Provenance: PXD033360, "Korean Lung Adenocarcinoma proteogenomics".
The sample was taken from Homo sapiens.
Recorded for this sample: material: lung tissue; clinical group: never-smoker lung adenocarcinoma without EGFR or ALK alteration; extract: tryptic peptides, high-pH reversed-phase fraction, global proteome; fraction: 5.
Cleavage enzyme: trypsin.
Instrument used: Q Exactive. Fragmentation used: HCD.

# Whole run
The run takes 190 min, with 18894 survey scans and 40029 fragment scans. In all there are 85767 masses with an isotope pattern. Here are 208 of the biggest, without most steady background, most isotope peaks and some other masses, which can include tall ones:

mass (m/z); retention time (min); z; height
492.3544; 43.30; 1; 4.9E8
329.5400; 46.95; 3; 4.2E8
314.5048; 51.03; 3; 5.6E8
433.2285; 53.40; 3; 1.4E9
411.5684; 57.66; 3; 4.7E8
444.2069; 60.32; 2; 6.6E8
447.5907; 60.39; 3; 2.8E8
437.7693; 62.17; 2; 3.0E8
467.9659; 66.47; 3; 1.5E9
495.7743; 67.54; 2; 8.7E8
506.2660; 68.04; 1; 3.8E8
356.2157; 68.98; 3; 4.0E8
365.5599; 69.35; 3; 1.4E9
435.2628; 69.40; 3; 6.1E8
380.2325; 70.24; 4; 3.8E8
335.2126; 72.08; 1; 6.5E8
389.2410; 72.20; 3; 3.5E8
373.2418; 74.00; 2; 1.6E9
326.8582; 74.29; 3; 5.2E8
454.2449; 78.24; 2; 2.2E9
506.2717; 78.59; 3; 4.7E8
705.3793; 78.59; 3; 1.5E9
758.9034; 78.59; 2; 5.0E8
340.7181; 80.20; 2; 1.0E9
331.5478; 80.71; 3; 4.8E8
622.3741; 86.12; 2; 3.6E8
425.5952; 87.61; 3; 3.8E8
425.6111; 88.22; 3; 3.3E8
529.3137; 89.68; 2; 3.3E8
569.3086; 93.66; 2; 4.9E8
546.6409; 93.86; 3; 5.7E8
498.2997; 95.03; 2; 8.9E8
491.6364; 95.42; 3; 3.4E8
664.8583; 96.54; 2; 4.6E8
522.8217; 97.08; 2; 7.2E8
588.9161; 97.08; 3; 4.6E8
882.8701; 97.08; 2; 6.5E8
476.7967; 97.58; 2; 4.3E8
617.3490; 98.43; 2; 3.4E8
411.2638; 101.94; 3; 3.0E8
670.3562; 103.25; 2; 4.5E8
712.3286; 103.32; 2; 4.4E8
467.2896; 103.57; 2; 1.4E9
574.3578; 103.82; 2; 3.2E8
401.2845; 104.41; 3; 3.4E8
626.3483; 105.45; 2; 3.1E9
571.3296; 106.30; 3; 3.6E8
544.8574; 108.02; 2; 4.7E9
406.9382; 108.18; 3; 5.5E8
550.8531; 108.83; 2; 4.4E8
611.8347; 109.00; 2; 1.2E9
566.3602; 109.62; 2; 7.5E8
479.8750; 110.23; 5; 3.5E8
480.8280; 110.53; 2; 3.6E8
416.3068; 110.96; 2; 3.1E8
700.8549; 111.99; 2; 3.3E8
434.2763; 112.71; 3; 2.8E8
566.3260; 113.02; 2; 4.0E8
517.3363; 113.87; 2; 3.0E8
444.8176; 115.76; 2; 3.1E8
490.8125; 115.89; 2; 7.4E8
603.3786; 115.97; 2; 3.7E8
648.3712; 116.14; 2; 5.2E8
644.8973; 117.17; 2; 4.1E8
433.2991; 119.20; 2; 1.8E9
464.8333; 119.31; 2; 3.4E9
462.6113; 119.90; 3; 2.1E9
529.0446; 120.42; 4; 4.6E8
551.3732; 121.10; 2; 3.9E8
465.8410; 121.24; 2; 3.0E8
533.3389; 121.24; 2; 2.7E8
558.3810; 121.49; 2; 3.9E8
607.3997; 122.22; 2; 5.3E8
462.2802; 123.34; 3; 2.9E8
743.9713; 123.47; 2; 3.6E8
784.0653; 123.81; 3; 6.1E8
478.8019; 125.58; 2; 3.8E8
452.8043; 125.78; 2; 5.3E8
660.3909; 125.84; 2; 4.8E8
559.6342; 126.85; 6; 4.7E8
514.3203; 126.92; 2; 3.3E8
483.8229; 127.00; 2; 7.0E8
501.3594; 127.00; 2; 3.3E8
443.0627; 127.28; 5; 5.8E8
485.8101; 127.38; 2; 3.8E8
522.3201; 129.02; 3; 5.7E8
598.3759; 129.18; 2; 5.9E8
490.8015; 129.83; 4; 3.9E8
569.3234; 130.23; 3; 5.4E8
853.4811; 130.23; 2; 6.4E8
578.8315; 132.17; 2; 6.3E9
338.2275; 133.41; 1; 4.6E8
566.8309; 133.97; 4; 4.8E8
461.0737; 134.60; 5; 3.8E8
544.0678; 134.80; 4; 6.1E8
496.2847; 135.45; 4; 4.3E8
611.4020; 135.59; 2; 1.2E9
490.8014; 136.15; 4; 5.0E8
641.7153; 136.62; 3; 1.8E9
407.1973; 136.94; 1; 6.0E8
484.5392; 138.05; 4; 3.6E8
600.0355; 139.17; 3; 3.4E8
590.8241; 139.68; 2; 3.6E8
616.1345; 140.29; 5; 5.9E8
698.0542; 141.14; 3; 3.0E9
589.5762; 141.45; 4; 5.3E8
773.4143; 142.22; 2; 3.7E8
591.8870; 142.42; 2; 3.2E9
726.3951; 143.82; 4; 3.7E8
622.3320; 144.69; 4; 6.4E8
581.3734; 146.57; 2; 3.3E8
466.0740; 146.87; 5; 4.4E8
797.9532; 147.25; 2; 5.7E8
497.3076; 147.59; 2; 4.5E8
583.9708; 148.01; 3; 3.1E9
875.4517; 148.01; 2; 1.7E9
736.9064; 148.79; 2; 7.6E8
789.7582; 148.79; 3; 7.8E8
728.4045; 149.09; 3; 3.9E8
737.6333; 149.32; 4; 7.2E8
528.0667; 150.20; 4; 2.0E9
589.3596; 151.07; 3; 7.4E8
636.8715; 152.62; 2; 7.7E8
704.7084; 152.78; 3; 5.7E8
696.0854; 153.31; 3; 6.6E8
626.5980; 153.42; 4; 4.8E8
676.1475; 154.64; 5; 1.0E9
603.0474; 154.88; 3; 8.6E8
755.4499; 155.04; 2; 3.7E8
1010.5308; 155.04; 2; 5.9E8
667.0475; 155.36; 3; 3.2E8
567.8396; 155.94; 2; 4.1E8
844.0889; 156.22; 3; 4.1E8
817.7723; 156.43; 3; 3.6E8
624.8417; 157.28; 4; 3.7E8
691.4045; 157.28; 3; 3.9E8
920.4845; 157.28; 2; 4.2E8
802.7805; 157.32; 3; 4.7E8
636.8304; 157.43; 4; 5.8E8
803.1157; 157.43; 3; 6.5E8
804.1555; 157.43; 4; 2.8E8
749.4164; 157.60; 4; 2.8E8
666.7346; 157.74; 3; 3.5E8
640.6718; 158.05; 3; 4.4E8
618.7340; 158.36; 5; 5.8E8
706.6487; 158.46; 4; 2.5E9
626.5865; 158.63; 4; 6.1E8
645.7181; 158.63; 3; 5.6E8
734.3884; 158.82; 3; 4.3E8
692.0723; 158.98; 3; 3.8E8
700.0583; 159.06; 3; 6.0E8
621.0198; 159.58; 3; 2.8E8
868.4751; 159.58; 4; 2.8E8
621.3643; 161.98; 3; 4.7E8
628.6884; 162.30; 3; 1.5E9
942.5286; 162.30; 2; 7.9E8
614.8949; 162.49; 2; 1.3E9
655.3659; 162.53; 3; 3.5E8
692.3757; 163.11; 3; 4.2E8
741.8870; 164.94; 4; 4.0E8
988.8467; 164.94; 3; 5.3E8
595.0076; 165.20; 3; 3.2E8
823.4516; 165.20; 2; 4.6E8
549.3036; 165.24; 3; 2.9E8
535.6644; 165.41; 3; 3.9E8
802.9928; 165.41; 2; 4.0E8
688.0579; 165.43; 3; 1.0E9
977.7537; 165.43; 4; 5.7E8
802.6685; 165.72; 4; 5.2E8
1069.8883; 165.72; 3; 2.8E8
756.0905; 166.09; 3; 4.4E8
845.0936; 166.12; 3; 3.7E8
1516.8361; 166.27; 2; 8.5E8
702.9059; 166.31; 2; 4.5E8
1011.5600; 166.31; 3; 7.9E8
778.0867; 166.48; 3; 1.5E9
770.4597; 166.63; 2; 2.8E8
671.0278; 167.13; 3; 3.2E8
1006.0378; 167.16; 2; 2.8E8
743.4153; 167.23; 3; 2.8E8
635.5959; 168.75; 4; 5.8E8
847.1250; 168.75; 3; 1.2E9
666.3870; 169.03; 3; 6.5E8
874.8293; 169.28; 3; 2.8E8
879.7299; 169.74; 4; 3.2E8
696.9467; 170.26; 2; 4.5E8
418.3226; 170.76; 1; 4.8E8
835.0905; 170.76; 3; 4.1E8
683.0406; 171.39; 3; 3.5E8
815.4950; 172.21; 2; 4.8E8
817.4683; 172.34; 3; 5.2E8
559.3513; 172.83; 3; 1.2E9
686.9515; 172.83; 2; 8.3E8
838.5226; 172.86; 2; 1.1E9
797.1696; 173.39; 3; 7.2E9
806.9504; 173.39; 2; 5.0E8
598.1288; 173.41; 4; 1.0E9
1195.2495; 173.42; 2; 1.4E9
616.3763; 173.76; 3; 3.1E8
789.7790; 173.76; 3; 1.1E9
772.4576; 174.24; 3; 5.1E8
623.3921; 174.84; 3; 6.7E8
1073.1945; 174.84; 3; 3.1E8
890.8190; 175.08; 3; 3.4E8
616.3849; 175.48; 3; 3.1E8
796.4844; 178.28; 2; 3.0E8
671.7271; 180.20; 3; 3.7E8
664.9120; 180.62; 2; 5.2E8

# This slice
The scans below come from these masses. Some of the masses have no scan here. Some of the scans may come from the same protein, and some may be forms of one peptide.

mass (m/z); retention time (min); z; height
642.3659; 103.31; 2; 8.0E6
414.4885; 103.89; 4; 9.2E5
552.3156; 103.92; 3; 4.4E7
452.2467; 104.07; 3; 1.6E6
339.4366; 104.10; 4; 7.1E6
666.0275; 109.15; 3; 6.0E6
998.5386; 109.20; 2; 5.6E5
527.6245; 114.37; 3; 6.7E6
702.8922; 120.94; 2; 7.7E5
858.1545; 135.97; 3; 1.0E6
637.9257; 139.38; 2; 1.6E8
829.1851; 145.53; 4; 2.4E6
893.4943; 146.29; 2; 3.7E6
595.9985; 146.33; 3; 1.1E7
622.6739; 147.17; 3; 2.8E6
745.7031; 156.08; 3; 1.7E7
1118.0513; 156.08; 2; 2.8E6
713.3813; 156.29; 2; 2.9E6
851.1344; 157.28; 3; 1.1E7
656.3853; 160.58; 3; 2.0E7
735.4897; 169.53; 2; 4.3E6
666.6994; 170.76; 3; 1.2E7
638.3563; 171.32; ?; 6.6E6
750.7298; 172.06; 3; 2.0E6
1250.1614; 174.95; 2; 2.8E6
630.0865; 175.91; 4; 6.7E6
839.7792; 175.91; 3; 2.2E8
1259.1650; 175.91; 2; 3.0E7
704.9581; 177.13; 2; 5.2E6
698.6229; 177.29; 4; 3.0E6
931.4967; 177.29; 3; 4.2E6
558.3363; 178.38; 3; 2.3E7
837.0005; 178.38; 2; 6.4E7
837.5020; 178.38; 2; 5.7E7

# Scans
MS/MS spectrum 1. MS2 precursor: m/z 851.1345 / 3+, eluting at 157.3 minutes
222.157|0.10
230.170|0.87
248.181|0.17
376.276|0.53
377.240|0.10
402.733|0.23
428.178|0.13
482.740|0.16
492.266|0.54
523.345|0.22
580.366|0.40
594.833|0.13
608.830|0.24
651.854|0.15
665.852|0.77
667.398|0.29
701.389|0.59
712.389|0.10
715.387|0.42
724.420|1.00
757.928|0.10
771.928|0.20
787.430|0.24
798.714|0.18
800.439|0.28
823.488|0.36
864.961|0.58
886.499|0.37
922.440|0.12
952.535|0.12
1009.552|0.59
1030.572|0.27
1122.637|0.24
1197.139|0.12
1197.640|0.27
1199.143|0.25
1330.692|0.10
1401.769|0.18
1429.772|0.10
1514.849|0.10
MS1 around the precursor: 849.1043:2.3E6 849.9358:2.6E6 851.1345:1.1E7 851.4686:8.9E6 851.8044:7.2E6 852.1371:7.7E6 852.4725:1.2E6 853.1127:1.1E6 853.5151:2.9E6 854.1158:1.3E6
Interpretation: (+229.16)-FDGVRVPSENVLGEVGSGFK(+229.16) (confident, 99%)
Source protein: Very long-chain specific acyl-CoA dehydrogenase, mitochondrial (ACADVL, P49748)
Peak assignments: 230.170 [cleaved tag], 376.276 [y1], 377.240 [b1], 402.733 [b5^2+], 428.178 [internal PSEN], 492.266 [b2], 523.345 [y2], 580.366 [y3], 608.830 [b9^2+], 665.852 [b10^2+], 667.398 [y4], 715.387 [b11^2+], 724.420 [y5], 771.928 [b12^2+], 787.430 [b5-17], 800.439 [b13^2+], 823.488 [y6], 864.961 [b14^2+], 886.499 [b6-17], 952.535 [y7], 1009.552 [y8], 1030.572 [y18^2+], 1122.637 [y9], 1330.692 [b10], 1401.769 [a11], 1429.772 [b11]

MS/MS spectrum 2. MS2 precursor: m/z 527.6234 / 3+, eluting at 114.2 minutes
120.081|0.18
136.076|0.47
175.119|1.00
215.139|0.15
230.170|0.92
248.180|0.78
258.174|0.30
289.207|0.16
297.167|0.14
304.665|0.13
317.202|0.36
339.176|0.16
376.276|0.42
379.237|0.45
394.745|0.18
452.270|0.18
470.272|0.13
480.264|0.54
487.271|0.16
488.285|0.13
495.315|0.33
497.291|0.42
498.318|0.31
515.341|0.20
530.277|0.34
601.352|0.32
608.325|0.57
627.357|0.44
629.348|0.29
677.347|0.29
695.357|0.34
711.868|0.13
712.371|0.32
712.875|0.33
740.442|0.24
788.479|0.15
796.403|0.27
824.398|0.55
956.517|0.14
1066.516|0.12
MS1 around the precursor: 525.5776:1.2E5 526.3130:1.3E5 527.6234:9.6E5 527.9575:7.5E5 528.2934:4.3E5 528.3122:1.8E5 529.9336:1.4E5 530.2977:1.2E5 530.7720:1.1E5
Interpretation: (+229.16)-SYQSELEALRR (confident, 99%)
Source protein: Periplakin (PPL, O60437)
Peak assignments: 136.076 [imm. Y], 175.119 [y1], 230.170 [cleaved tag], 258.174 [y4^2+], 289.207 [a1], 317.202 [b1], 379.237 [y6^2+], 452.270 [a2], 470.272 [internal EALR], 480.264 [b2], 487.271 [y8^2+], 498.318 [y4-17], 515.341 [y4], 608.325 [b3], 627.357 [y5-17], 677.347 [b4-18], 695.357 [b4], 740.442 [y6-17], 796.403 [a5], 824.398 [b5], 956.517 [y8-17], 1066.516 [b7]

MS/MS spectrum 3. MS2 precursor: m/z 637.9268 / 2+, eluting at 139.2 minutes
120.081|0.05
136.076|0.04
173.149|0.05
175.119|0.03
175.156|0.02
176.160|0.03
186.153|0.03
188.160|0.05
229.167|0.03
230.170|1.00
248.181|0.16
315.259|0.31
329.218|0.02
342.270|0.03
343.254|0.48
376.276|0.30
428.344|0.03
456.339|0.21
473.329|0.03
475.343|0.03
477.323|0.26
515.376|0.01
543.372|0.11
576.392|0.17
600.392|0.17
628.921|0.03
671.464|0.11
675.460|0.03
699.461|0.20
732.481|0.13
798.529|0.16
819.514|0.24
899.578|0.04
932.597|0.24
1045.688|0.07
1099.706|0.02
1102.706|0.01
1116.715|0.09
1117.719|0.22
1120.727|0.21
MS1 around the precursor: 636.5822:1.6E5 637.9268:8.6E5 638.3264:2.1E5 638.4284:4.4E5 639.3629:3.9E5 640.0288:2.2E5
Interpretation: (+229.16)-ILSGVVTK(+229.16) (confident, 99%)
Source protein: Small ribosomal subunit protein uS17 (RPS11, P62280)
Peak assignments: 230.170 [cleaved tag], 315.259 [a1], 343.254 [b1], 376.276 [y1], 428.344 [a2], 456.339 [b2], 477.323 [y2], 515.376 [a3], 543.372 [b3], 576.392 [y3], 600.392 [b4], 628.921 [parent-18^2+], 671.464 [a5], 675.460 [y4], 699.461 [b5], 732.481 [y5], 798.529 [b6], 819.514 [y6], 899.578 [b7], 932.597 [y7]

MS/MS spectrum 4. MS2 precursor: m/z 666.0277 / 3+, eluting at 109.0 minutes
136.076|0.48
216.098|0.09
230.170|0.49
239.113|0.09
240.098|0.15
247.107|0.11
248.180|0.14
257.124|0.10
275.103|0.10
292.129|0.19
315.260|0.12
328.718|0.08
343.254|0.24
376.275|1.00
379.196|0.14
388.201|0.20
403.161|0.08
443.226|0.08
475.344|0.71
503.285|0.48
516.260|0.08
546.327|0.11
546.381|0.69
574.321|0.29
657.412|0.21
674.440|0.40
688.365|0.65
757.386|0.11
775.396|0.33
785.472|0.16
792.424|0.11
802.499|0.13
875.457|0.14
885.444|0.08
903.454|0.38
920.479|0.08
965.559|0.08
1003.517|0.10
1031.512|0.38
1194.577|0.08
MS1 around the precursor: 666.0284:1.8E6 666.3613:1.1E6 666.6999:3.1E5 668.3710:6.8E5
Interpretation: (+229.16)-IC(+57.02)ANSQQYQQAVK(+229.16) (confident, 99%)
Source protein: Periplakin (PPL, O60437)
Peak assignments: 136.076 [imm. Y], 216.098 [internal SQ], 230.170 [cleaved tag], 257.124 [internal QQ], 292.129 [internal QY], 315.260 [a1], 343.254 [b1], 376.275 [y1], 475.344 [y2], 503.285 [b2], 546.327 [a3], 546.381 [y3], 574.321 [b3], 657.412 [y4-17], 674.440 [y4], 688.365 [b4], 757.386 [b5-18], 775.396 [b5], 785.472 [y5-17], 802.499 [y5], 875.457 [a6], 885.444 [b6-18], 903.454 [b6], 965.559 [y6], 1003.517 [a7], 1031.512 [b7], 1194.577 [b8]

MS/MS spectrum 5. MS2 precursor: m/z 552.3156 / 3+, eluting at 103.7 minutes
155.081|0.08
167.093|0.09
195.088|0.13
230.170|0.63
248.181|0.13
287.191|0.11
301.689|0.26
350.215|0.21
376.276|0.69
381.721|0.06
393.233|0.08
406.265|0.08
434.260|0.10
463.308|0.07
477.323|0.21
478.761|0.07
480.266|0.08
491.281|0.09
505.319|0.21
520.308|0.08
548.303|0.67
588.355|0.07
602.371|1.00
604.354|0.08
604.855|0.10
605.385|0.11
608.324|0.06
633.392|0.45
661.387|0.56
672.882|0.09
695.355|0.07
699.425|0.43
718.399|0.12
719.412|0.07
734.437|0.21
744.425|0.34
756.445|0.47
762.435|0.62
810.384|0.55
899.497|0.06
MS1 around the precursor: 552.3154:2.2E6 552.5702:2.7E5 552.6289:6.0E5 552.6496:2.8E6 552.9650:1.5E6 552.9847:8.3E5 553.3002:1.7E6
Interpretation: (+229.16)-GFGGITHGPPEK(+229.16) (confident, 99%)
Source protein: Very long-chain specific acyl-CoA dehydrogenase, mitochondrial (ACADVL, P49748)
Peak assignments: 155.081 [internal GP], 167.093 [internal HG-28], 195.088 [internal HG], 230.170 [cleaved tag], 287.191 [b1], 301.689 [y3^2+], 350.215 [y4^2+], 376.276 [y1], 406.265 [a2], 434.260 [b2], 478.761 [b8^2+], 491.281 [b3], 505.319 [y2], 520.308 [a4], 548.303 [b4], 602.371 [y3], 633.392 [a5], 661.387 [b5], 699.425 [y4], 734.437 [a6], 744.425 [b6-18], 756.445 [y5], 762.435 [b6], 899.497 [b7]
Likely interfering peptide: (+229.16)-YSQSDLEQTK(+229.16) (3+), giving 477.323 [y2], 480.266 [b2], 605.385 [y3], 608.324 [b3], 695.355 [b4], 810.384 [b5]

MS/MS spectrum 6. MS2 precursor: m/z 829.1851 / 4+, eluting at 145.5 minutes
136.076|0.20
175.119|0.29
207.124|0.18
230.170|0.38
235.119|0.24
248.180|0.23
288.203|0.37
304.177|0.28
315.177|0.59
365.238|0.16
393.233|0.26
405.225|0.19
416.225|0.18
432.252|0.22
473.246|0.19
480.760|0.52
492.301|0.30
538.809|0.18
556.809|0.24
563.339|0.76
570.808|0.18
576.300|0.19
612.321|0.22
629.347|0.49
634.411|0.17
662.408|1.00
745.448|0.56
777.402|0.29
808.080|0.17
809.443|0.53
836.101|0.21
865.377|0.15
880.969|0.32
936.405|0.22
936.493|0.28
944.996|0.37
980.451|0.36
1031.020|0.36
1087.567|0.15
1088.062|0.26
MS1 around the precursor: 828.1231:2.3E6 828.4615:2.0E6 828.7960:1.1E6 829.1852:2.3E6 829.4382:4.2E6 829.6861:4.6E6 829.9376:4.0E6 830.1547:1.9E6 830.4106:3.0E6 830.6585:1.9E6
Interpretation: (+229.16)-YVAVM(+15.99)PPHIGDQPLTGAYTVTLDGRGPSR (probable, 90%)
Source protein: Flavin reductase (NADPH) (BLVRB, P30043)
Peak assignments: 136.076 [imm. Y], 175.119 [y1], 207.124 [internal PH-28], 230.170 [cleaved tag], 235.119 [internal PH], 315.177 [y6^2+], 365.238 [a1], 393.233 [b1], 405.225 [internal PHIG], 416.225 [y4], 492.301 [b2], 563.339 [b3], 570.808 [b8^2+], 612.321 [y6-17], 629.347 [y6], 634.411 [a4], 662.408 [b4], 745.448 [b5-64], 777.402 [b12^2+], 809.443 [b5], 880.969 [y17^2+], 944.996 [y18^2+], 1031.020 [y20^2+], 1087.567 [y21^2+], 1088.062 [y21^2+ isotope]

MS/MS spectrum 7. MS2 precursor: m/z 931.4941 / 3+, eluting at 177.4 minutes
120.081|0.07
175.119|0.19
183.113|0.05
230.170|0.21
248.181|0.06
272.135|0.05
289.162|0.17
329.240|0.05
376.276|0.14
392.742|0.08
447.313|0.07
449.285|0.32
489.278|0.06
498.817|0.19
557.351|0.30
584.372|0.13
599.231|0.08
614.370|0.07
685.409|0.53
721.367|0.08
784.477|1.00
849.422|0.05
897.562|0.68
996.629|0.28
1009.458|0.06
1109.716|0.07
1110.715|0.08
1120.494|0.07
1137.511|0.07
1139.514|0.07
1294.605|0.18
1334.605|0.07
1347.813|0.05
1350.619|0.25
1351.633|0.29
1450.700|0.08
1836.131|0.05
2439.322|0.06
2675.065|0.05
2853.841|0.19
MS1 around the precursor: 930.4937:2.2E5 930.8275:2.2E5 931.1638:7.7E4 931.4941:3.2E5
Interpretation: (+229.16)-VLDGAVLVLC(+57.02)AVGGVQC(+57.02)QTMTVNR via the M+3 peak (confident, 99%)
Source protein: Elongation factor G, mitochondrial (GFM1, Q96RP9)
Peak assignments: 175.119 [y1], 230.170 [cleaved tag], 272.135 [y2-17], 289.162 [y2], 329.240 [b1], 489.278 [y4], 557.351 [b3], 614.370 [b4], 685.409 [b5], 721.367 [y6], 784.477 [b6], 849.422 [y7], 897.562 [b7], 996.629 [b8], 1009.458 [y8], 1109.716 [b9], 1110.715 [b9 isotope], 1120.494 [y9-17], 1137.511 [y9], 1350.619 [y12], 1351.633 [y12 isotope]

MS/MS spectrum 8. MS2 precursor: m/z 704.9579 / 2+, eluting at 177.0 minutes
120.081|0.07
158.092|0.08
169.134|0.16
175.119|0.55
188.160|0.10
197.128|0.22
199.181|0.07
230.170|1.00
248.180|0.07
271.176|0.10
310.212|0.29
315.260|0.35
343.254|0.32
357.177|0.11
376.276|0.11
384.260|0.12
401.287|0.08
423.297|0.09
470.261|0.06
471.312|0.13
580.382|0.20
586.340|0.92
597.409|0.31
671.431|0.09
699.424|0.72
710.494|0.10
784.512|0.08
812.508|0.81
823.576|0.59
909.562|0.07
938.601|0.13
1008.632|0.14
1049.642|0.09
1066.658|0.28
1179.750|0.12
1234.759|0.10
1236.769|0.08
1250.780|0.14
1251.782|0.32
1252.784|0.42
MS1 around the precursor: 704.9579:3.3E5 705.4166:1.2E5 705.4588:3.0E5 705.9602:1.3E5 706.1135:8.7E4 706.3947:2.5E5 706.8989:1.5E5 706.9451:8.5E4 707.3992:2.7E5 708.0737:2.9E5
Interpretation: (+229.16)-IQDLIPVLLR (confident, 99%)
Source protein: Atypical kinase COQ8B, mitochondrial (COQ8B, Q96D53)
Peak assignments: 158.092 [y1-17], 169.134 [internal PV-28], 175.119 [y1], 197.128 [internal PV], 230.170 [cleaved tag], 271.176 [y2-17], 310.212 [internal IPV], 315.260 [a1], 343.254 [b1], 357.177 [internal QDL], 384.260 [y3-17], 401.287 [y3], 423.297 [internal LIPV], 470.261 [internal QDLI], 471.312 [b2], 580.382 [y5-17], 586.340 [b3], 597.409 [y5], 671.431 [a4], 699.424 [b4], 710.494 [y6], 784.512 [a5], 812.508 [b5], 823.576 [y7], 909.562 [b6], 938.601 [y8], 1008.632 [b7], 1049.642 [y9-17], 1066.658 [y9]

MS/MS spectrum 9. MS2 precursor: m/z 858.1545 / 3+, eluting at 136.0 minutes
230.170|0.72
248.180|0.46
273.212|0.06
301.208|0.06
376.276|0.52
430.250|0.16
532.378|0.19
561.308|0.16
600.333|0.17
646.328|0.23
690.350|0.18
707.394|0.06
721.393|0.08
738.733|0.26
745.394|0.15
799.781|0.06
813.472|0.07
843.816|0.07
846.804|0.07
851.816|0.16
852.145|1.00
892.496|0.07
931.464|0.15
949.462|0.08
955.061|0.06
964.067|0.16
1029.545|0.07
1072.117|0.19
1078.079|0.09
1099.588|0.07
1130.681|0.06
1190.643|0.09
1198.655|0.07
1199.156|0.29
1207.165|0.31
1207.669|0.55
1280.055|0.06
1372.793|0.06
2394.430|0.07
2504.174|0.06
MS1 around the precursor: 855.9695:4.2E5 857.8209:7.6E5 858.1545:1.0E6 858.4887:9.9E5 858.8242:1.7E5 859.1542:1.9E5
Interpretation: (+229.16)-AESEVANLRLELVEQERK(+229.16) via the M+1 peak (probable, 85%)
Source protein: Periplakin (PPL, O60437)
Peak assignments: 230.170 [cleaved tag], 273.212 [a1], 301.208 [b1], 376.276 [y1], 430.250 [b2], 532.378 [y2], 600.333 [b9^2+], 646.328 [b4], 721.393 [b11^2+], 745.394 [b5], 851.816 [parent-18^3+], 852.145 [parent-17^3+], 955.061 [y14-17^2+], 1130.681 [y7], 1372.793 [y9]

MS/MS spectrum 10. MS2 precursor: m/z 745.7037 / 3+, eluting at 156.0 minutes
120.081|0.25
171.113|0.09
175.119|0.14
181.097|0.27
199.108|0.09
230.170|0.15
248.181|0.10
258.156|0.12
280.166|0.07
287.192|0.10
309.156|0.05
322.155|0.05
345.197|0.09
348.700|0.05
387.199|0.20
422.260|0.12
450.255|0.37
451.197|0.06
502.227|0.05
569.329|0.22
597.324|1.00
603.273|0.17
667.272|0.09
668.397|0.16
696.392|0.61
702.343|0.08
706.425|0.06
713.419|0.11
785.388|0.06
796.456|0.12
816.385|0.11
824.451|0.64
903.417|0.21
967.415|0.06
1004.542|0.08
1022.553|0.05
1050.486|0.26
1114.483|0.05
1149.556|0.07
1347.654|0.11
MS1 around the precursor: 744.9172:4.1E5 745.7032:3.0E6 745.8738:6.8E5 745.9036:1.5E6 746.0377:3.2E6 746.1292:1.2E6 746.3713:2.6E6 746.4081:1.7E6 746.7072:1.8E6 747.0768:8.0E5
Interpretation: (+229.16)-GYFVQPTVFSNVTDEM(+15.99)R (confident, 99%)
Source protein: Aldehyde dehydrogenase 1A1 (ALDH1A1, P00352)
Peak assignments: 120.081 [imm. F], 171.113 [internal PT-28], 175.119 [y1], 181.097 [internal PT-18], 199.108 [internal PT], 230.170 [cleaved tag], 258.156 [y2-64], 287.192 [b1], 322.155 [y2], 387.199 [y3-64], 422.260 [a2], 450.255 [b2], 451.197 [y3], 502.227 [y4-64], 569.329 [a3], 597.324 [b3], 603.273 [y5-64], 667.272 [y5], 668.397 [a4], 696.392 [b4], 702.343 [y6-64], 796.456 [a5], 816.385 [y7-64], 824.451 [b5], 903.417 [y8-64], 967.415 [y8], 1004.542 [b7-18], 1022.553 [b7], 1050.486 [y9-64], 1114.483 [y9], 1149.556 [y10-64], 1347.654 [y12-64]

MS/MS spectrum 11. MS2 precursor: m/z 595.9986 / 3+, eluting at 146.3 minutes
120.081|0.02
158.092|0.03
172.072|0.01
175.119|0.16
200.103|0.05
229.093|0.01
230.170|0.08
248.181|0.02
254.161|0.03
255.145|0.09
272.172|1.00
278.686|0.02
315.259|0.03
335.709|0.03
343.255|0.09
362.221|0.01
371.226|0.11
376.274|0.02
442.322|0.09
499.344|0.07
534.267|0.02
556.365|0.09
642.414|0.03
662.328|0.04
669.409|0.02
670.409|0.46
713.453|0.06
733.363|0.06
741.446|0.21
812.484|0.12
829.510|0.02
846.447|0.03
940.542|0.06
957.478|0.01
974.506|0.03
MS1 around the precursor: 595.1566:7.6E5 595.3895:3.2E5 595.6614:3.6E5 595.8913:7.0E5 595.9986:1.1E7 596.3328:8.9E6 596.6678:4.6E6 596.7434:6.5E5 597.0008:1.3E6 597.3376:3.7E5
Interpretation: (+229.16)-IVGGNAAQLAQFDPR (confident, 99%)
Source protein: Glycerol-3-phosphate dehydrogenase [NAD(+)], cytoplasmic (GPD1, P21695)
Peak assignments: 120.081 [imm. F], 158.092 [y1-17], 172.072 [internal GN], 175.119 [y1], 200.103 [internal AQ], 229.093 [internal GGN], 230.170 [cleaved tag], 254.161 [y2-18], 255.145 [y2-17], 272.172 [y2], 315.259 [a1], 343.255 [b1], 442.322 [b2], 499.344 [b3], 534.267 [y4], 556.365 [b4], 642.414 [a5], 662.328 [y5], 670.409 [b5], 713.453 [a6], 733.363 [y6], 741.446 [b6], 812.484 [b7], 846.447 [y7], 940.542 [b8], 957.478 [y8-17], 974.506 [y8]

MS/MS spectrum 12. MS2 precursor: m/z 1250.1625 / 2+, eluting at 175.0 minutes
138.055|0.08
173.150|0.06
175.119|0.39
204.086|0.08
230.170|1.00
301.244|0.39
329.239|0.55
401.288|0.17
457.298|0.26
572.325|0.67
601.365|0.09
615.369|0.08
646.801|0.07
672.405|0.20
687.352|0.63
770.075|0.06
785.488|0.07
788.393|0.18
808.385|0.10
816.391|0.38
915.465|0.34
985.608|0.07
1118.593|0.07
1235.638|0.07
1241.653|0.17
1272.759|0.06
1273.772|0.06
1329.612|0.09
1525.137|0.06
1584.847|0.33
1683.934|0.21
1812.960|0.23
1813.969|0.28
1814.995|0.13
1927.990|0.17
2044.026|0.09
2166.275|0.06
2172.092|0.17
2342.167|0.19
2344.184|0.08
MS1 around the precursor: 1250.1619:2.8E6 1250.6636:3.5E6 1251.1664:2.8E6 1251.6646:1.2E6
Interpretation: (+229.16)-VQDDEVGD(-18.01)GTTSVTVLAAELLR (possible, 55%); or (+229.16)-VQDDEVGDGT(-18.01)TSVTVLAAELLR (unlikely, 20%); or (+229.16)-VQDDEVGDGTTS(-18.01)VTVLAAELLR (unlikely, 5%)
Same sequence; the site is what is uncertain.
Source protein: T-complex protein 1 subunit beta (CCT2, P78371)
Peak assignments, assuming the first: 175.119 [y1], 230.170 [cleaved tag], 301.244 [a1], 329.239 [b1], 401.288 [y3], 457.298 [b2], 572.325 [b3], 601.365 [y5], 672.405 [y6], 687.352 [b4], 785.488 [y7], 816.391 [b5], 915.465 [b6], 985.608 [y9], 1241.653 [parent-17^2+], 1272.759 [y12], 1273.772 [y12 isotope], 1584.847 [y16], 1683.934 [y17], 1812.960 [y18], 1813.969 [y18 isotope], 1927.990 [y19]

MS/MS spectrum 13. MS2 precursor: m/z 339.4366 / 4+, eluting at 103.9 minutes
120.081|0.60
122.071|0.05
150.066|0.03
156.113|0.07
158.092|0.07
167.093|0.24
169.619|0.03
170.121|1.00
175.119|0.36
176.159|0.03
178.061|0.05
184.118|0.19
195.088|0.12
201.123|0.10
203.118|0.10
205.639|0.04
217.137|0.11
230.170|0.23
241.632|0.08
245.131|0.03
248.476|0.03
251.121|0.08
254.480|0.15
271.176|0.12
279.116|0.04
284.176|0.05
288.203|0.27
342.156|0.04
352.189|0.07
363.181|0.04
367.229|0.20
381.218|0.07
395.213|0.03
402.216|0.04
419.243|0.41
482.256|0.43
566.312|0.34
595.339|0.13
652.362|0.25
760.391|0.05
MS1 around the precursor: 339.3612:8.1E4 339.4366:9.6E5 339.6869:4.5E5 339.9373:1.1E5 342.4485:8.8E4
Interpretation: (+229.16)-HDLGHFMLR (confident, 99%)
Source protein: Flavin reductase (NADPH) (BLVRB, P30043)
Peak assignments: 120.081 [imm. F], 158.092 [y1-17], 167.093 [internal GH-28], 175.119 [y1], 184.118 [b1^2+], 195.088 [internal GH], 217.137 [internal ML-28], 230.170 [cleaved tag], 241.632 [b2^2+], 245.131 [internal ML], 251.121 [internal FM-28], 271.176 [y2-17], 279.116 [internal FM], 288.203 [y2], 342.156 [internal GHF], 352.189 [y5^2+], 367.229 [b1], 395.213 [b5^2+], 402.216 [y3-17], 419.243 [y3], 482.256 [b2], 566.312 [y4], 595.339 [b3], 652.362 [b4], 760.391 [y6]

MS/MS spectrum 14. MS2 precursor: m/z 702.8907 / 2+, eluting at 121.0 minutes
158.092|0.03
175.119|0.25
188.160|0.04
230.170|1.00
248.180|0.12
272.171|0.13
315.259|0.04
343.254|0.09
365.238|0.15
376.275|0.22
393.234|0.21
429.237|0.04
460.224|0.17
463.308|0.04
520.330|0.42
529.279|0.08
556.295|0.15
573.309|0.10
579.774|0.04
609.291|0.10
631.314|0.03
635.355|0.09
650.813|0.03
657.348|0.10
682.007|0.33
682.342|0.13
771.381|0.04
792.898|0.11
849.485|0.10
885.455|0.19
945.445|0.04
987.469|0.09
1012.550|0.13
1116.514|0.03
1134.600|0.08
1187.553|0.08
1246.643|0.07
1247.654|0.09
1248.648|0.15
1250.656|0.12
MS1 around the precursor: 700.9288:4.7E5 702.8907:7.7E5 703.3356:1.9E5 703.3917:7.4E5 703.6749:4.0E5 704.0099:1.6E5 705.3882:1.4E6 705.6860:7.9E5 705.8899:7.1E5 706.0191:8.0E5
Interpretation: (+229.16)-YYTLN(+0.98)GSK(+229.16) (confident, 99%)
Source protein: Very long-chain specific acyl-CoA dehydrogenase, mitochondrial (ACADVL, P49748)
Peak assignments: 230.170 [cleaved tag], 365.238 [a1], 376.275 [y1], 393.234 [b1], 463.308 [y2], 520.330 [y3], 556.295 [b2], 635.355 [y4], 657.348 [b3], 849.485 [y6], 885.455 [b5], 1012.550 [y7]

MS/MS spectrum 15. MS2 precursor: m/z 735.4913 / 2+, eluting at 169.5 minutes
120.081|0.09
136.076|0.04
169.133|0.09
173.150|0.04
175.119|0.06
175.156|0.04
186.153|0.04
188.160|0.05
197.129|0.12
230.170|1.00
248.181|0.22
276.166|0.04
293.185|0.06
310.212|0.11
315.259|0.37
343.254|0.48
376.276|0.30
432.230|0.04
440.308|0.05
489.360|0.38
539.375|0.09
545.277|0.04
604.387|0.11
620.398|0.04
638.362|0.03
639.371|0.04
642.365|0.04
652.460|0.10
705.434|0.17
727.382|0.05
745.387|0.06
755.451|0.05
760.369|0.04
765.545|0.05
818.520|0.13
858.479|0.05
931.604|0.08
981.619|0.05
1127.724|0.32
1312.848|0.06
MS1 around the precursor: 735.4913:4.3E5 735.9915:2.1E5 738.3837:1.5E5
Interpretation: (+229.16)-LPVLLTDLK(+229.16) (confident, 99%)
Source protein: Aldehyde dehydrogenase 1A1 (ALDH1A1, P00352)
Peak assignments: 169.133 [internal PV-28], 197.129 [internal PV], 230.170 [cleaved tag], 310.212 [internal PVL], 315.259 [a1], 343.254 [b1], 376.276 [y1], 440.308 [b2], 489.360 [y2], 539.375 [b3], 604.387 [y3], 639.371 [internal PVLLTD], 652.460 [b4], 705.434 [y4], 765.545 [b5], 818.520 [y5], 931.604 [y6], 981.619 [b7], 1127.724 [y8]

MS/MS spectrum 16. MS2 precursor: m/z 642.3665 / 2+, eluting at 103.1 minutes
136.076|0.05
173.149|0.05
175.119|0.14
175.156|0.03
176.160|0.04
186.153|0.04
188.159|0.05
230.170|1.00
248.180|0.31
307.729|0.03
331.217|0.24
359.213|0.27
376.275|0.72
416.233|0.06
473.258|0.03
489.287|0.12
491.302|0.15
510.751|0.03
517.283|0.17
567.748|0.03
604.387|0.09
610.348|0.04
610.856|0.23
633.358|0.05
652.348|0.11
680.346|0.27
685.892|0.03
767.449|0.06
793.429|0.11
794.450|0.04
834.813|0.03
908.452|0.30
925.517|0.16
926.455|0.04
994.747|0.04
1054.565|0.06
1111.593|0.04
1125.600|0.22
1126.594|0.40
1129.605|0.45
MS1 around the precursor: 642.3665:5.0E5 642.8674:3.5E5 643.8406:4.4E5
Interpretation: (+229.16)-EGTYIDK(+229.16) (probable, 90%); or (+229.16)-EGTYLDK(+229.16) (unlikely, 5%)
These differ only by I and L, which have the same mass.
Source protein: Small ribosomal subunit protein uS17 (RPS11, P62280) (or a close relative)
Peak assignments, assuming the first: 136.076 [imm. Y], 230.170 [cleaved tag], 331.217 [a1], 359.213 [b1], 376.275 [y1], 416.233 [b2], 489.287 [a3], 491.302 [y2], 517.283 [b3], 604.387 [y3], 633.358 [parent-18^2+], 652.348 [a4], 680.346 [b4], 767.449 [y4], 793.429 [b5], 908.452 [b6], 925.517 [y6]

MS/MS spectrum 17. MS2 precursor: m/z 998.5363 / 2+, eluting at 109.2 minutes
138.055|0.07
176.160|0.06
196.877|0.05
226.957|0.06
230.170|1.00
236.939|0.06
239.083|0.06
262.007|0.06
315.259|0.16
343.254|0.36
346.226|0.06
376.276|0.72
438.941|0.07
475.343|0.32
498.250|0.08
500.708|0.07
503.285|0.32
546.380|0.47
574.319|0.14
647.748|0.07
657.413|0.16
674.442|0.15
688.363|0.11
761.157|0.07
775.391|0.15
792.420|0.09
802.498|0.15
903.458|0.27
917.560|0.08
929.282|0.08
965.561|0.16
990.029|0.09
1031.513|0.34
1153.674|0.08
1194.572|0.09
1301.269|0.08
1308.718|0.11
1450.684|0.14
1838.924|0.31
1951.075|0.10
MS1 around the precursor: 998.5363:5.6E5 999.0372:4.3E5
Same neutral mass as scan 4, in a different charge state and at about the same time. Recurring here: scan 4's b7, b8, y1, y2, y3, y4, y5 and y6.
Interpretation: (+229.16)-IC(+57.02)ANSQQYQQAVK(+229.16) (confident, 99%)
Source protein: Periplakin (PPL, O60437)
Peak assignments: 230.170 [cleaved tag], 315.259 [a1], 343.254 [b1], 376.276 [y1], 475.343 [y2], 503.285 [b2], 546.380 [y3], 574.319 [b3], 657.413 [y4-17], 674.442 [y4], 688.363 [b4], 775.391 [b5], 802.498 [y5], 903.458 [b6], 965.561 [y6], 990.029 [parent-17^2+], 1031.513 [b7], 1194.572 [b8], 1308.718 [y9], 1450.684 [b10]

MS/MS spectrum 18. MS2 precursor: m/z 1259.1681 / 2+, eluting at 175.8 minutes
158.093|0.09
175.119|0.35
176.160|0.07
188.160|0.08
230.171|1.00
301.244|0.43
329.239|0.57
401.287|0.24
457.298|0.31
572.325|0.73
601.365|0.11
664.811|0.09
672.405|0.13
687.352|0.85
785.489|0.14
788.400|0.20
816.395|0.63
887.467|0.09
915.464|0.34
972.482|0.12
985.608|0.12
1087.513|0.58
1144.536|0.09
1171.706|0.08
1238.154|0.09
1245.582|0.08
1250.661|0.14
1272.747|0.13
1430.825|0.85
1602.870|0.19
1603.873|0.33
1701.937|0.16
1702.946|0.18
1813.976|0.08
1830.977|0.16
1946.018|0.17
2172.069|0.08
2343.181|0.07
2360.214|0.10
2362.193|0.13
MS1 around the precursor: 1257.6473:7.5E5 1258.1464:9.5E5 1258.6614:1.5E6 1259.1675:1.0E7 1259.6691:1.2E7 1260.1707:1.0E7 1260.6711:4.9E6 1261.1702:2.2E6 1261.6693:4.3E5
Interpretation: (+229.16)-VQDDEVGDGTTSVTVLAAELLR (confident, 99%)
Source protein: T-complex protein 1 subunit beta (CCT2, P78371)
Peak assignments: 158.093 [y1-17], 175.119 [y1], 230.171 [cleaved tag], 301.244 [a1], 329.239 [b1], 401.287 [y3], 457.298 [b2], 572.325 [b3], 601.365 [y5], 672.405 [y6], 687.352 [b4], 785.489 [y7], 788.400 [a5], 816.395 [b5], 887.467 [a6], 915.464 [b6], 972.482 [b7], 985.608 [y9], 1087.513 [b8], 1144.536 [b9], 1171.706 [y11], 1245.582 [b10], 1250.661 [parent-17^2+], 1272.747 [y12], 1430.825 [y14], 1602.870 [y16], 1603.873 [y16 isotope], 1701.937 [y17], 1702.946 [y17 isotope], 1830.977 [y18], 1946.018 [y19], 2172.069 [y21-17]

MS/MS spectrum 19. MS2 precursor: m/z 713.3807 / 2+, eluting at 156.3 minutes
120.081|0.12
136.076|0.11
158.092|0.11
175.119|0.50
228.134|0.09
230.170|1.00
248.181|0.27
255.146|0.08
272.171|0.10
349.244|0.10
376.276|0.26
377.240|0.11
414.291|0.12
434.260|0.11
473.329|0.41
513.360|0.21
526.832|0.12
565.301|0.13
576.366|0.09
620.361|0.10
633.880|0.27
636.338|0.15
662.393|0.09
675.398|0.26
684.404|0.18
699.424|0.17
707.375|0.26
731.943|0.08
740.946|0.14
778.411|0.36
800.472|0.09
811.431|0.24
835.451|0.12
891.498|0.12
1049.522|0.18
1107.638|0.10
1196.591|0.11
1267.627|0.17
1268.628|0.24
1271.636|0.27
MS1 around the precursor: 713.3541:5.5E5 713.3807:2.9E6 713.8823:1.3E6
Interpretation: (+229.16)-FGMAAALAGTMR (confident, 99%)
Source protein: Very long-chain specific acyl-CoA dehydrogenase, mitochondrial (ACADVL, P49748)
Peak assignments: 120.081 [imm. F], 158.092 [y1-17], 175.119 [y1], 230.170 [cleaved tag], 349.244 [a1], 377.240 [b1], 434.260 [b2], 565.301 [b3], 636.338 [b4], 707.375 [b5], 778.411 [b6], 891.498 [b7], 1049.522 [y11]

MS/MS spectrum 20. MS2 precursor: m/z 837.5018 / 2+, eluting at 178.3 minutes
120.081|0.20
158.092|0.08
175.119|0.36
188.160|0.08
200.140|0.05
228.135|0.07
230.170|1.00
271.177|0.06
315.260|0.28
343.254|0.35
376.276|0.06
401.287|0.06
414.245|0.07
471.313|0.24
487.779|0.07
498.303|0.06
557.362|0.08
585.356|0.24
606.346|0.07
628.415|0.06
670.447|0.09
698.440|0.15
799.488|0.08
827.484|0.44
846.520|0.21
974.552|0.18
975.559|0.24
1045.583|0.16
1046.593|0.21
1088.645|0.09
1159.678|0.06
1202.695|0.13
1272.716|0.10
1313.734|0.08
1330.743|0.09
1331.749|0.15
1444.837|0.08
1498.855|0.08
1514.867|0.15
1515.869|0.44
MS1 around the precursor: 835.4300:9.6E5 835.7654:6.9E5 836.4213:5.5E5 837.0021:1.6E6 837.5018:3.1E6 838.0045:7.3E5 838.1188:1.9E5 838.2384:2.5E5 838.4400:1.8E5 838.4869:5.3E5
Interpretation: (+229.16)-LQNLEFALNLLR via the M+1 peak (confident, 99%)
Source protein: Periplakin (PPL, O60437)
Peak assignments: 120.081 [imm. F], 158.092 [y1-17], 175.119 [y1], 200.140 [internal NL-28], 228.135 [internal NL], 230.170 [cleaved tag], 271.177 [y2-17], 315.260 [a1], 343.254 [b1], 401.287 [y3], 471.313 [b2], 498.303 [y4-17], 557.362 [a3], 585.356 [b3], 628.415 [y5], 670.447 [a4], 698.440 [b4], 799.488 [a5], 827.484 [b5], 846.520 [y7], 974.552 [b6], 975.559 [y8], 1045.583 [b7], 1046.593 [b7 isotope], 1088.645 [y9], 1202.695 [y10], 1272.716 [b9], 1330.743 [y11], 1331.749 [y11 isotope]

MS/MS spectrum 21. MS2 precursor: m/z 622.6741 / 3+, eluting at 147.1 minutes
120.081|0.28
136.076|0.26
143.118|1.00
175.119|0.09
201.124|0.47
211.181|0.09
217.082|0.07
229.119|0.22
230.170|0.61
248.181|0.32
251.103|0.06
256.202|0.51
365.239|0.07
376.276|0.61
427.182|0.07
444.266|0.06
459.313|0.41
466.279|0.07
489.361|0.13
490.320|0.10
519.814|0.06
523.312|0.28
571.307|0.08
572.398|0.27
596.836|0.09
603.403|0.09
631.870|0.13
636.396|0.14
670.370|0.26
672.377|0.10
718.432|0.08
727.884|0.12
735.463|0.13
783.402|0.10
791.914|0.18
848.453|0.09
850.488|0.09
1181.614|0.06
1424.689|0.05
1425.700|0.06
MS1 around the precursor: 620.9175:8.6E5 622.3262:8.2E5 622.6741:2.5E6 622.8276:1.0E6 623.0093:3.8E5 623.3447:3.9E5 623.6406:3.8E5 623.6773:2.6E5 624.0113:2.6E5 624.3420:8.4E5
Interpretation: unassigned

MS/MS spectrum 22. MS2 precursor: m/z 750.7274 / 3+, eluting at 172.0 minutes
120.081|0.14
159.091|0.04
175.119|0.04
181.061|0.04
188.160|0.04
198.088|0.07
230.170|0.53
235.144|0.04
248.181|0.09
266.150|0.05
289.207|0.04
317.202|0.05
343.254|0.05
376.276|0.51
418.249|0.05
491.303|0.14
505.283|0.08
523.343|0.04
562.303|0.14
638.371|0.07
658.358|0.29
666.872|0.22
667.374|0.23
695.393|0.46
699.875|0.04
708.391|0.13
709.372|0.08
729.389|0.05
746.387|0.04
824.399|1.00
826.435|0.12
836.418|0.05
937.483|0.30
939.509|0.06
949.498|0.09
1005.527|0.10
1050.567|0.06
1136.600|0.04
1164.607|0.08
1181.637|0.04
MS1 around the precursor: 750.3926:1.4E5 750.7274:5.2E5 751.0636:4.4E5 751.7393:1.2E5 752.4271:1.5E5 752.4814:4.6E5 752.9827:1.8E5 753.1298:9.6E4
Interpretation: (+229.16)-STSGFDIINM(+15.99)LMGFDK(+229.16) (probable, 90%)
Source protein: Armadillo-like helical domain-containing protein 3 (ARMH3, Q5T2E6)
Peak assignments: 120.081 [imm. F], 230.170 [cleaved tag], 289.207 [a1], 317.202 [b1], 376.276 [y1], 418.249 [b2], 491.303 [y2], 505.283 [b3], 562.303 [b4], 638.371 [y3], 695.393 [y4], 709.372 [b5], 729.389 [parent-64^3+], 824.399 [b6], 826.435 [y5], 836.418 [y12-17^2+], 937.483 [b7], 939.509 [y6], 1050.567 [b8], 1136.600 [y8-64], 1164.607 [b9]

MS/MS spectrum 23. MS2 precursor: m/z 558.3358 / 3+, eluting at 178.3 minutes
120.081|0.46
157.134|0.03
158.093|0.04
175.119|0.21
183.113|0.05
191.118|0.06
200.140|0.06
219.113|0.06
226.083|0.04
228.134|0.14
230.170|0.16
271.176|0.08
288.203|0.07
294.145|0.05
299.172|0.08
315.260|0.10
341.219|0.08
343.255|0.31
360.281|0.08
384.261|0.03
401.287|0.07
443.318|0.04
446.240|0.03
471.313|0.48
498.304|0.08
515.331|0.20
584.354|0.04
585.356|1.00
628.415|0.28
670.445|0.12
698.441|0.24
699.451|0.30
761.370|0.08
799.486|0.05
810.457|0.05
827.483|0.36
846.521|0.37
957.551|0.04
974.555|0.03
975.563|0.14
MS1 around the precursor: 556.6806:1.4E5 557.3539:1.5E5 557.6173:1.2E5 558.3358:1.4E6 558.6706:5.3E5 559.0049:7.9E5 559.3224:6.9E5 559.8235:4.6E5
Interpretation: (+229.16)-LQNLEFALNLLR (confident, 99%)
Source protein: Periplakin (PPL, O60437)
Peak assignments: 120.081 [imm. F], 158.093 [y1-17], 175.119 [y1], 191.118 [internal FA-28], 200.140 [internal NL-28], 219.113 [internal FA], 228.134 [internal NL], 230.170 [cleaved tag], 271.176 [y2-17], 288.203 [y2], 299.172 [internal ALN], 315.260 [a1], 341.219 [internal LNL], 343.255 [b1], 384.261 [y3-17], 401.287 [y3], 443.318 [a2], 446.240 [internal FALN], 471.313 [b2], 498.304 [y4-17], 515.331 [y4], 585.356 [b3], 628.415 [y5], 670.445 [a4], 698.441 [b4], 699.451 [y6], 799.486 [a5], 810.457 [b5-17], 827.483 [b5], 846.521 [y7], 957.551 [y8-18], 974.555 [b6], 975.563 [y8]

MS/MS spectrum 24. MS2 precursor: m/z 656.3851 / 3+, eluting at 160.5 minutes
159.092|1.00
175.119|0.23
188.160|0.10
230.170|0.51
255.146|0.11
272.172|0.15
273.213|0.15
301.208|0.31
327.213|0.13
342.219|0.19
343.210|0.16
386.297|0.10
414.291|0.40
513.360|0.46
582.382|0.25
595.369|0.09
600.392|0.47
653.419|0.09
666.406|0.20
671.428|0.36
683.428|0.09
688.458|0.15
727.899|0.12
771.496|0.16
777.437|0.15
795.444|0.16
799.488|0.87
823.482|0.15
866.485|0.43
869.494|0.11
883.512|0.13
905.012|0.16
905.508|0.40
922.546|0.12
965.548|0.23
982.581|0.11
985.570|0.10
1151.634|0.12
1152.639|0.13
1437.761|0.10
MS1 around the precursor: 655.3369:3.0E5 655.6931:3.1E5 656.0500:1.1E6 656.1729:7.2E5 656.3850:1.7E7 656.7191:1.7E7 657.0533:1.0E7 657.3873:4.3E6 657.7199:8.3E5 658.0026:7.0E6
Interpretation: (+229.16)-ALVSAQWVAEALRAPR (confident, 99%)
Source protein: 3-mercaptopyruvate sulfurtransferase (MPST, P25325)
Peak assignments: 159.092 [imm. W], 175.119 [y1], 230.170 [cleaved tag], 255.146 [y2-17], 272.172 [y2], 273.213 [a1], 301.208 [b1], 342.219 [y6^2+], 343.210 [y3], 386.297 [a2], 414.291 [b2], 513.360 [b3], 582.382 [b4-18], 595.369 [y5-17], 600.392 [b4], 653.419 [b5-18], 666.406 [y6-17], 671.428 [b5], 683.428 [y6], 727.899 [y13^2+], 771.496 [a6], 777.437 [y14^2+], 795.444 [y7-17], 799.488 [b6], 866.485 [y8-17], 883.512 [y8], 965.548 [y9-17], 982.581 [y9], 985.570 [b7], 1151.634 [y10-17], 1152.639 [y10-17 isotope], 1437.761 [y13-17]

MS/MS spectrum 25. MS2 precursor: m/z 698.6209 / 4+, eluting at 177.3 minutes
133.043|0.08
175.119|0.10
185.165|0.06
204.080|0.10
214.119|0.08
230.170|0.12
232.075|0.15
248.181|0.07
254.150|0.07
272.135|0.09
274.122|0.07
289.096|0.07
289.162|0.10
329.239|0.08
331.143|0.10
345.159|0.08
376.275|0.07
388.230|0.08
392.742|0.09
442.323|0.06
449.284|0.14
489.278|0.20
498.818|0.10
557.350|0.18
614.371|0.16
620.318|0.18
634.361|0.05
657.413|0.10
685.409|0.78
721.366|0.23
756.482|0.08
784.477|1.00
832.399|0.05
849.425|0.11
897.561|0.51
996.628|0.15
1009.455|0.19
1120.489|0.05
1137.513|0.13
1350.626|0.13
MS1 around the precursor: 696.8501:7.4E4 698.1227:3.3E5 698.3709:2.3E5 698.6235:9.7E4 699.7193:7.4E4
Interpretation: (+229.16)-VLDGAVLVLC(+57.02)AVGGVQC(+57.02)QTMTVNR via the M+2 peak (confident, 99%)
Source protein: Elongation factor G, mitochondrial (GFM1, Q96RP9)
Peak assignments: 133.043 [imm. C(cam)], 175.119 [y1], 204.080 [internal C(+57.02)A-28], 214.119 [internal VN], 230.170 [cleaved tag], 232.075 [internal C(+57.02)A], 272.135 [y2-17], 274.122 [internal LC(+57.02)], 289.096 [internal QC(+57.02)], 289.162 [y2], 329.239 [b1], 331.143 [internal C(+57.02)AV], 345.159 [internal LC(+57.02)A], 388.230 [y3], 442.323 [b2], 489.278 [y4], 557.350 [b3], 614.371 [b4], 620.318 [y5], 657.413 [a5], 685.409 [b5], 721.366 [y6], 756.482 [a6], 784.477 [b6], 832.399 [y7-17], 849.425 [y7], 897.561 [b7], 996.628 [b8], 1009.455 [y8], 1120.489 [y9-17], 1137.513 [y9], 1350.626 [y12]

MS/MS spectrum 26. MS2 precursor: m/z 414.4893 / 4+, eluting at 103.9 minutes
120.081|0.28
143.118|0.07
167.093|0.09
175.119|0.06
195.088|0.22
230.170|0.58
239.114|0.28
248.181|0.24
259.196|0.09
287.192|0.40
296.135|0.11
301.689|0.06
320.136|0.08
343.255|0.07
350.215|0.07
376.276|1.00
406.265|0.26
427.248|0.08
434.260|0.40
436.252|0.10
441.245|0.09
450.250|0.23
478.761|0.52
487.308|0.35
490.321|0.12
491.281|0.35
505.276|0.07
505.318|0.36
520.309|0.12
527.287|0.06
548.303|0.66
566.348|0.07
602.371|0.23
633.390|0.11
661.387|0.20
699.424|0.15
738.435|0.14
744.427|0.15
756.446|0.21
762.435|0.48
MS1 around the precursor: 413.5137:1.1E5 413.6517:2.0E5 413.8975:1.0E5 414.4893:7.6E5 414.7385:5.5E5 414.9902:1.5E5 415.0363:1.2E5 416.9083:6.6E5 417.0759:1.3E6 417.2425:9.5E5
Same neutral mass as scan 5, in a different charge state and at about the same time. Recurring here: scan 5's b8^2+, y1, y2, y3, y3^2+, y4, y4^2+ and y5.
Interpretation: (+229.16)-GFGGITHGPPEK(+229.16) (confident, 99%)
Source protein: Very long-chain specific acyl-CoA dehydrogenase, mitochondrial (ACADVL, P49748)
Peak assignments: 120.081 [imm. F], 167.093 [internal HG-28], 195.088 [internal HG], 230.170 [cleaved tag], 239.114 [internal TH], 259.196 [a1], 287.192 [b1], 296.135 [internal THG], 301.689 [y3^2+], 350.215 [y4^2+], 376.276 [y1], 406.265 [a2], 434.260 [b2], 441.245 [b7-18^2+], 450.250 [b7^2+], 478.761 [b8^2+], 487.308 [y2-18], 491.281 [b3], 505.318 [y2], 520.309 [a4], 527.287 [b9^2+], 548.303 [b4], 602.371 [y3], 633.390 [a5], 661.387 [b5], 699.424 [y4], 738.435 [y5-18], 744.427 [b6-18], 756.446 [y5], 762.435 [b6]

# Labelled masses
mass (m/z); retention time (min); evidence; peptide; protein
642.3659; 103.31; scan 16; (+229.16)-EGTYIDK(+229.16); RPS11 (or a close relative)
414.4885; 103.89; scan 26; (+229.16)-GFGGITHGPPEK(+229.16); ACADVL
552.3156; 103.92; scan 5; (+229.16)-GFGGITHGPPEK(+229.16); ACADVL
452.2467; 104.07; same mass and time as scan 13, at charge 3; (+229.16)-HDLGHFMLR; BLVRB
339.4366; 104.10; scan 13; (+229.16)-HDLGHFMLR; BLVRB
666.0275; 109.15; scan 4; (+229.16)-IC(+57.02)ANSQQYQQAVK(+229.16); PPL
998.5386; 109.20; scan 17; (+229.16)-IC(+57.02)ANSQQYQQAVK(+229.16); PPL
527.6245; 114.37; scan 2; (+229.16)-SYQSELEALRR; PPL
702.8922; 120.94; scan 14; (+229.16)-YYTLN(+0.98)GSK(+229.16); ACADVL
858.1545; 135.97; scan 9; (+229.16)-AESEVANLRLELVEQERK(+229.16) via the M+1 peak; PPL
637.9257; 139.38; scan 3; (+229.16)-ILSGVVTK(+229.16); RPS11
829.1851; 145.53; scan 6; (+229.16)-YVAVM(+15.99)PPHIGDQPLTGAYTVTLDGRGPSR; BLVRB
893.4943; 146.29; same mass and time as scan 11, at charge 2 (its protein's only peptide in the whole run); (+229.16)-IVGGNAAQLAQFDPR; GPD1 (rests on one peptide)
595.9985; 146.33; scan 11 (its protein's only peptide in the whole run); (+229.16)-IVGGNAAQLAQFDPR; GPD1 (rests on one peptide)
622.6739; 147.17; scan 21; not assigned; -
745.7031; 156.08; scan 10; (+229.16)-GYFVQPTVFSNVTDEM(+15.99)R; ALDH1A1
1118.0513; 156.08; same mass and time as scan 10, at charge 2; (+229.16)-GYFVQPTVFSNVTDEM(+15.99)R; ALDH1A1
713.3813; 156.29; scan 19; (+229.16)-FGMAAALAGTMR; ACADVL
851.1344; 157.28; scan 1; (+229.16)-FDGVRVPSENVLGEVGSGFK(+229.16); ACADVL
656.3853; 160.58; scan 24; (+229.16)-ALVSAQWVAEALRAPR; MPST
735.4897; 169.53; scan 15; (+229.16)-LPVLLTDLK(+229.16); ALDH1A1
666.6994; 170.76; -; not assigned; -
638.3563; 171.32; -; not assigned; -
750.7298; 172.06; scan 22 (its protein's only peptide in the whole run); (+229.16)-STSGFDIINM(+15.99)LMGFDK(+229.16); ARMH3 (rests on one peptide)
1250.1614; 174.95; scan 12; (+229.16)-VQDDEVGD(-18.01)GTTSVTVLAAELLR (site uncertain); CCT2
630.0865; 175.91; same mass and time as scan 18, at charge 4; (+229.16)-VQDDEVGDGTTSVTVLAAELLR; CCT2
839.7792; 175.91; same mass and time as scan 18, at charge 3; (+229.16)-VQDDEVGDGTTSVTVLAAELLR; CCT2
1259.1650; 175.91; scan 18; (+229.16)-VQDDEVGDGTTSVTVLAAELLR; CCT2
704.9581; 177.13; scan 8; (+229.16)-IQDLIPVLLR; COQ8B
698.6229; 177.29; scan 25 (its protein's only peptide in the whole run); (+229.16)-VLDGAVLVLC(+57.02)AVGGVQC(+57.02)QTMTVNR via the M+2 peak; GFM1 (rests on one peptide)
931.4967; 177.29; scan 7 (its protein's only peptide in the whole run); (+229.16)-VLDGAVLVLC(+57.02)AVGGVQC(+57.02)QTMTVNR via the M+3 peak; GFM1 (rests on one peptide)
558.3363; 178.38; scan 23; (+229.16)-LQNLEFALNLLR; PPL
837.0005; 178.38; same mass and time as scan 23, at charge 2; (+229.16)-LQNLEFALNLLR; PPL
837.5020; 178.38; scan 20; (+229.16)-LQNLEFALNLLR via the M+1 peak; PPL

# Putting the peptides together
- Scans 1, 5, 14, 19 and 26: 4 peptides of Very long-chain specific acyl-CoA dehydrogenase, mitochondrial (ACADVL, P49748). These scans cover residues 240-247, 287-298, 312-331 and 342-353 of its 655 residues.
- Scans 2, 4, 9, 17, 20 and 23: 4 peptides of Periplakin (PPL, O60437). These scans cover residues 787-799, 857-868, 1184-1201 and 1211-1221 of its 1756 residues.
- Scans 3 and 16: 2 peptides of Small ribosomal subunit protein uS17 (RPS11, P62280). These scans cover residues 52-58 and 72-79 of its 158 residues. 1 of the peptides could also come from a close relative.
- Scans 6 and 13: 2 peptides of Flavin reductase (NADPH) (BLVRB, P30043). These scans cover residues 146-174 and 179-187 of its 206 residues.
- Scans 10 and 15: 2 peptides of Aldehyde dehydrogenase 1A1 (ALDH1A1, P00352). These scans cover residues 9-17 and 379-395 of its 501 residues.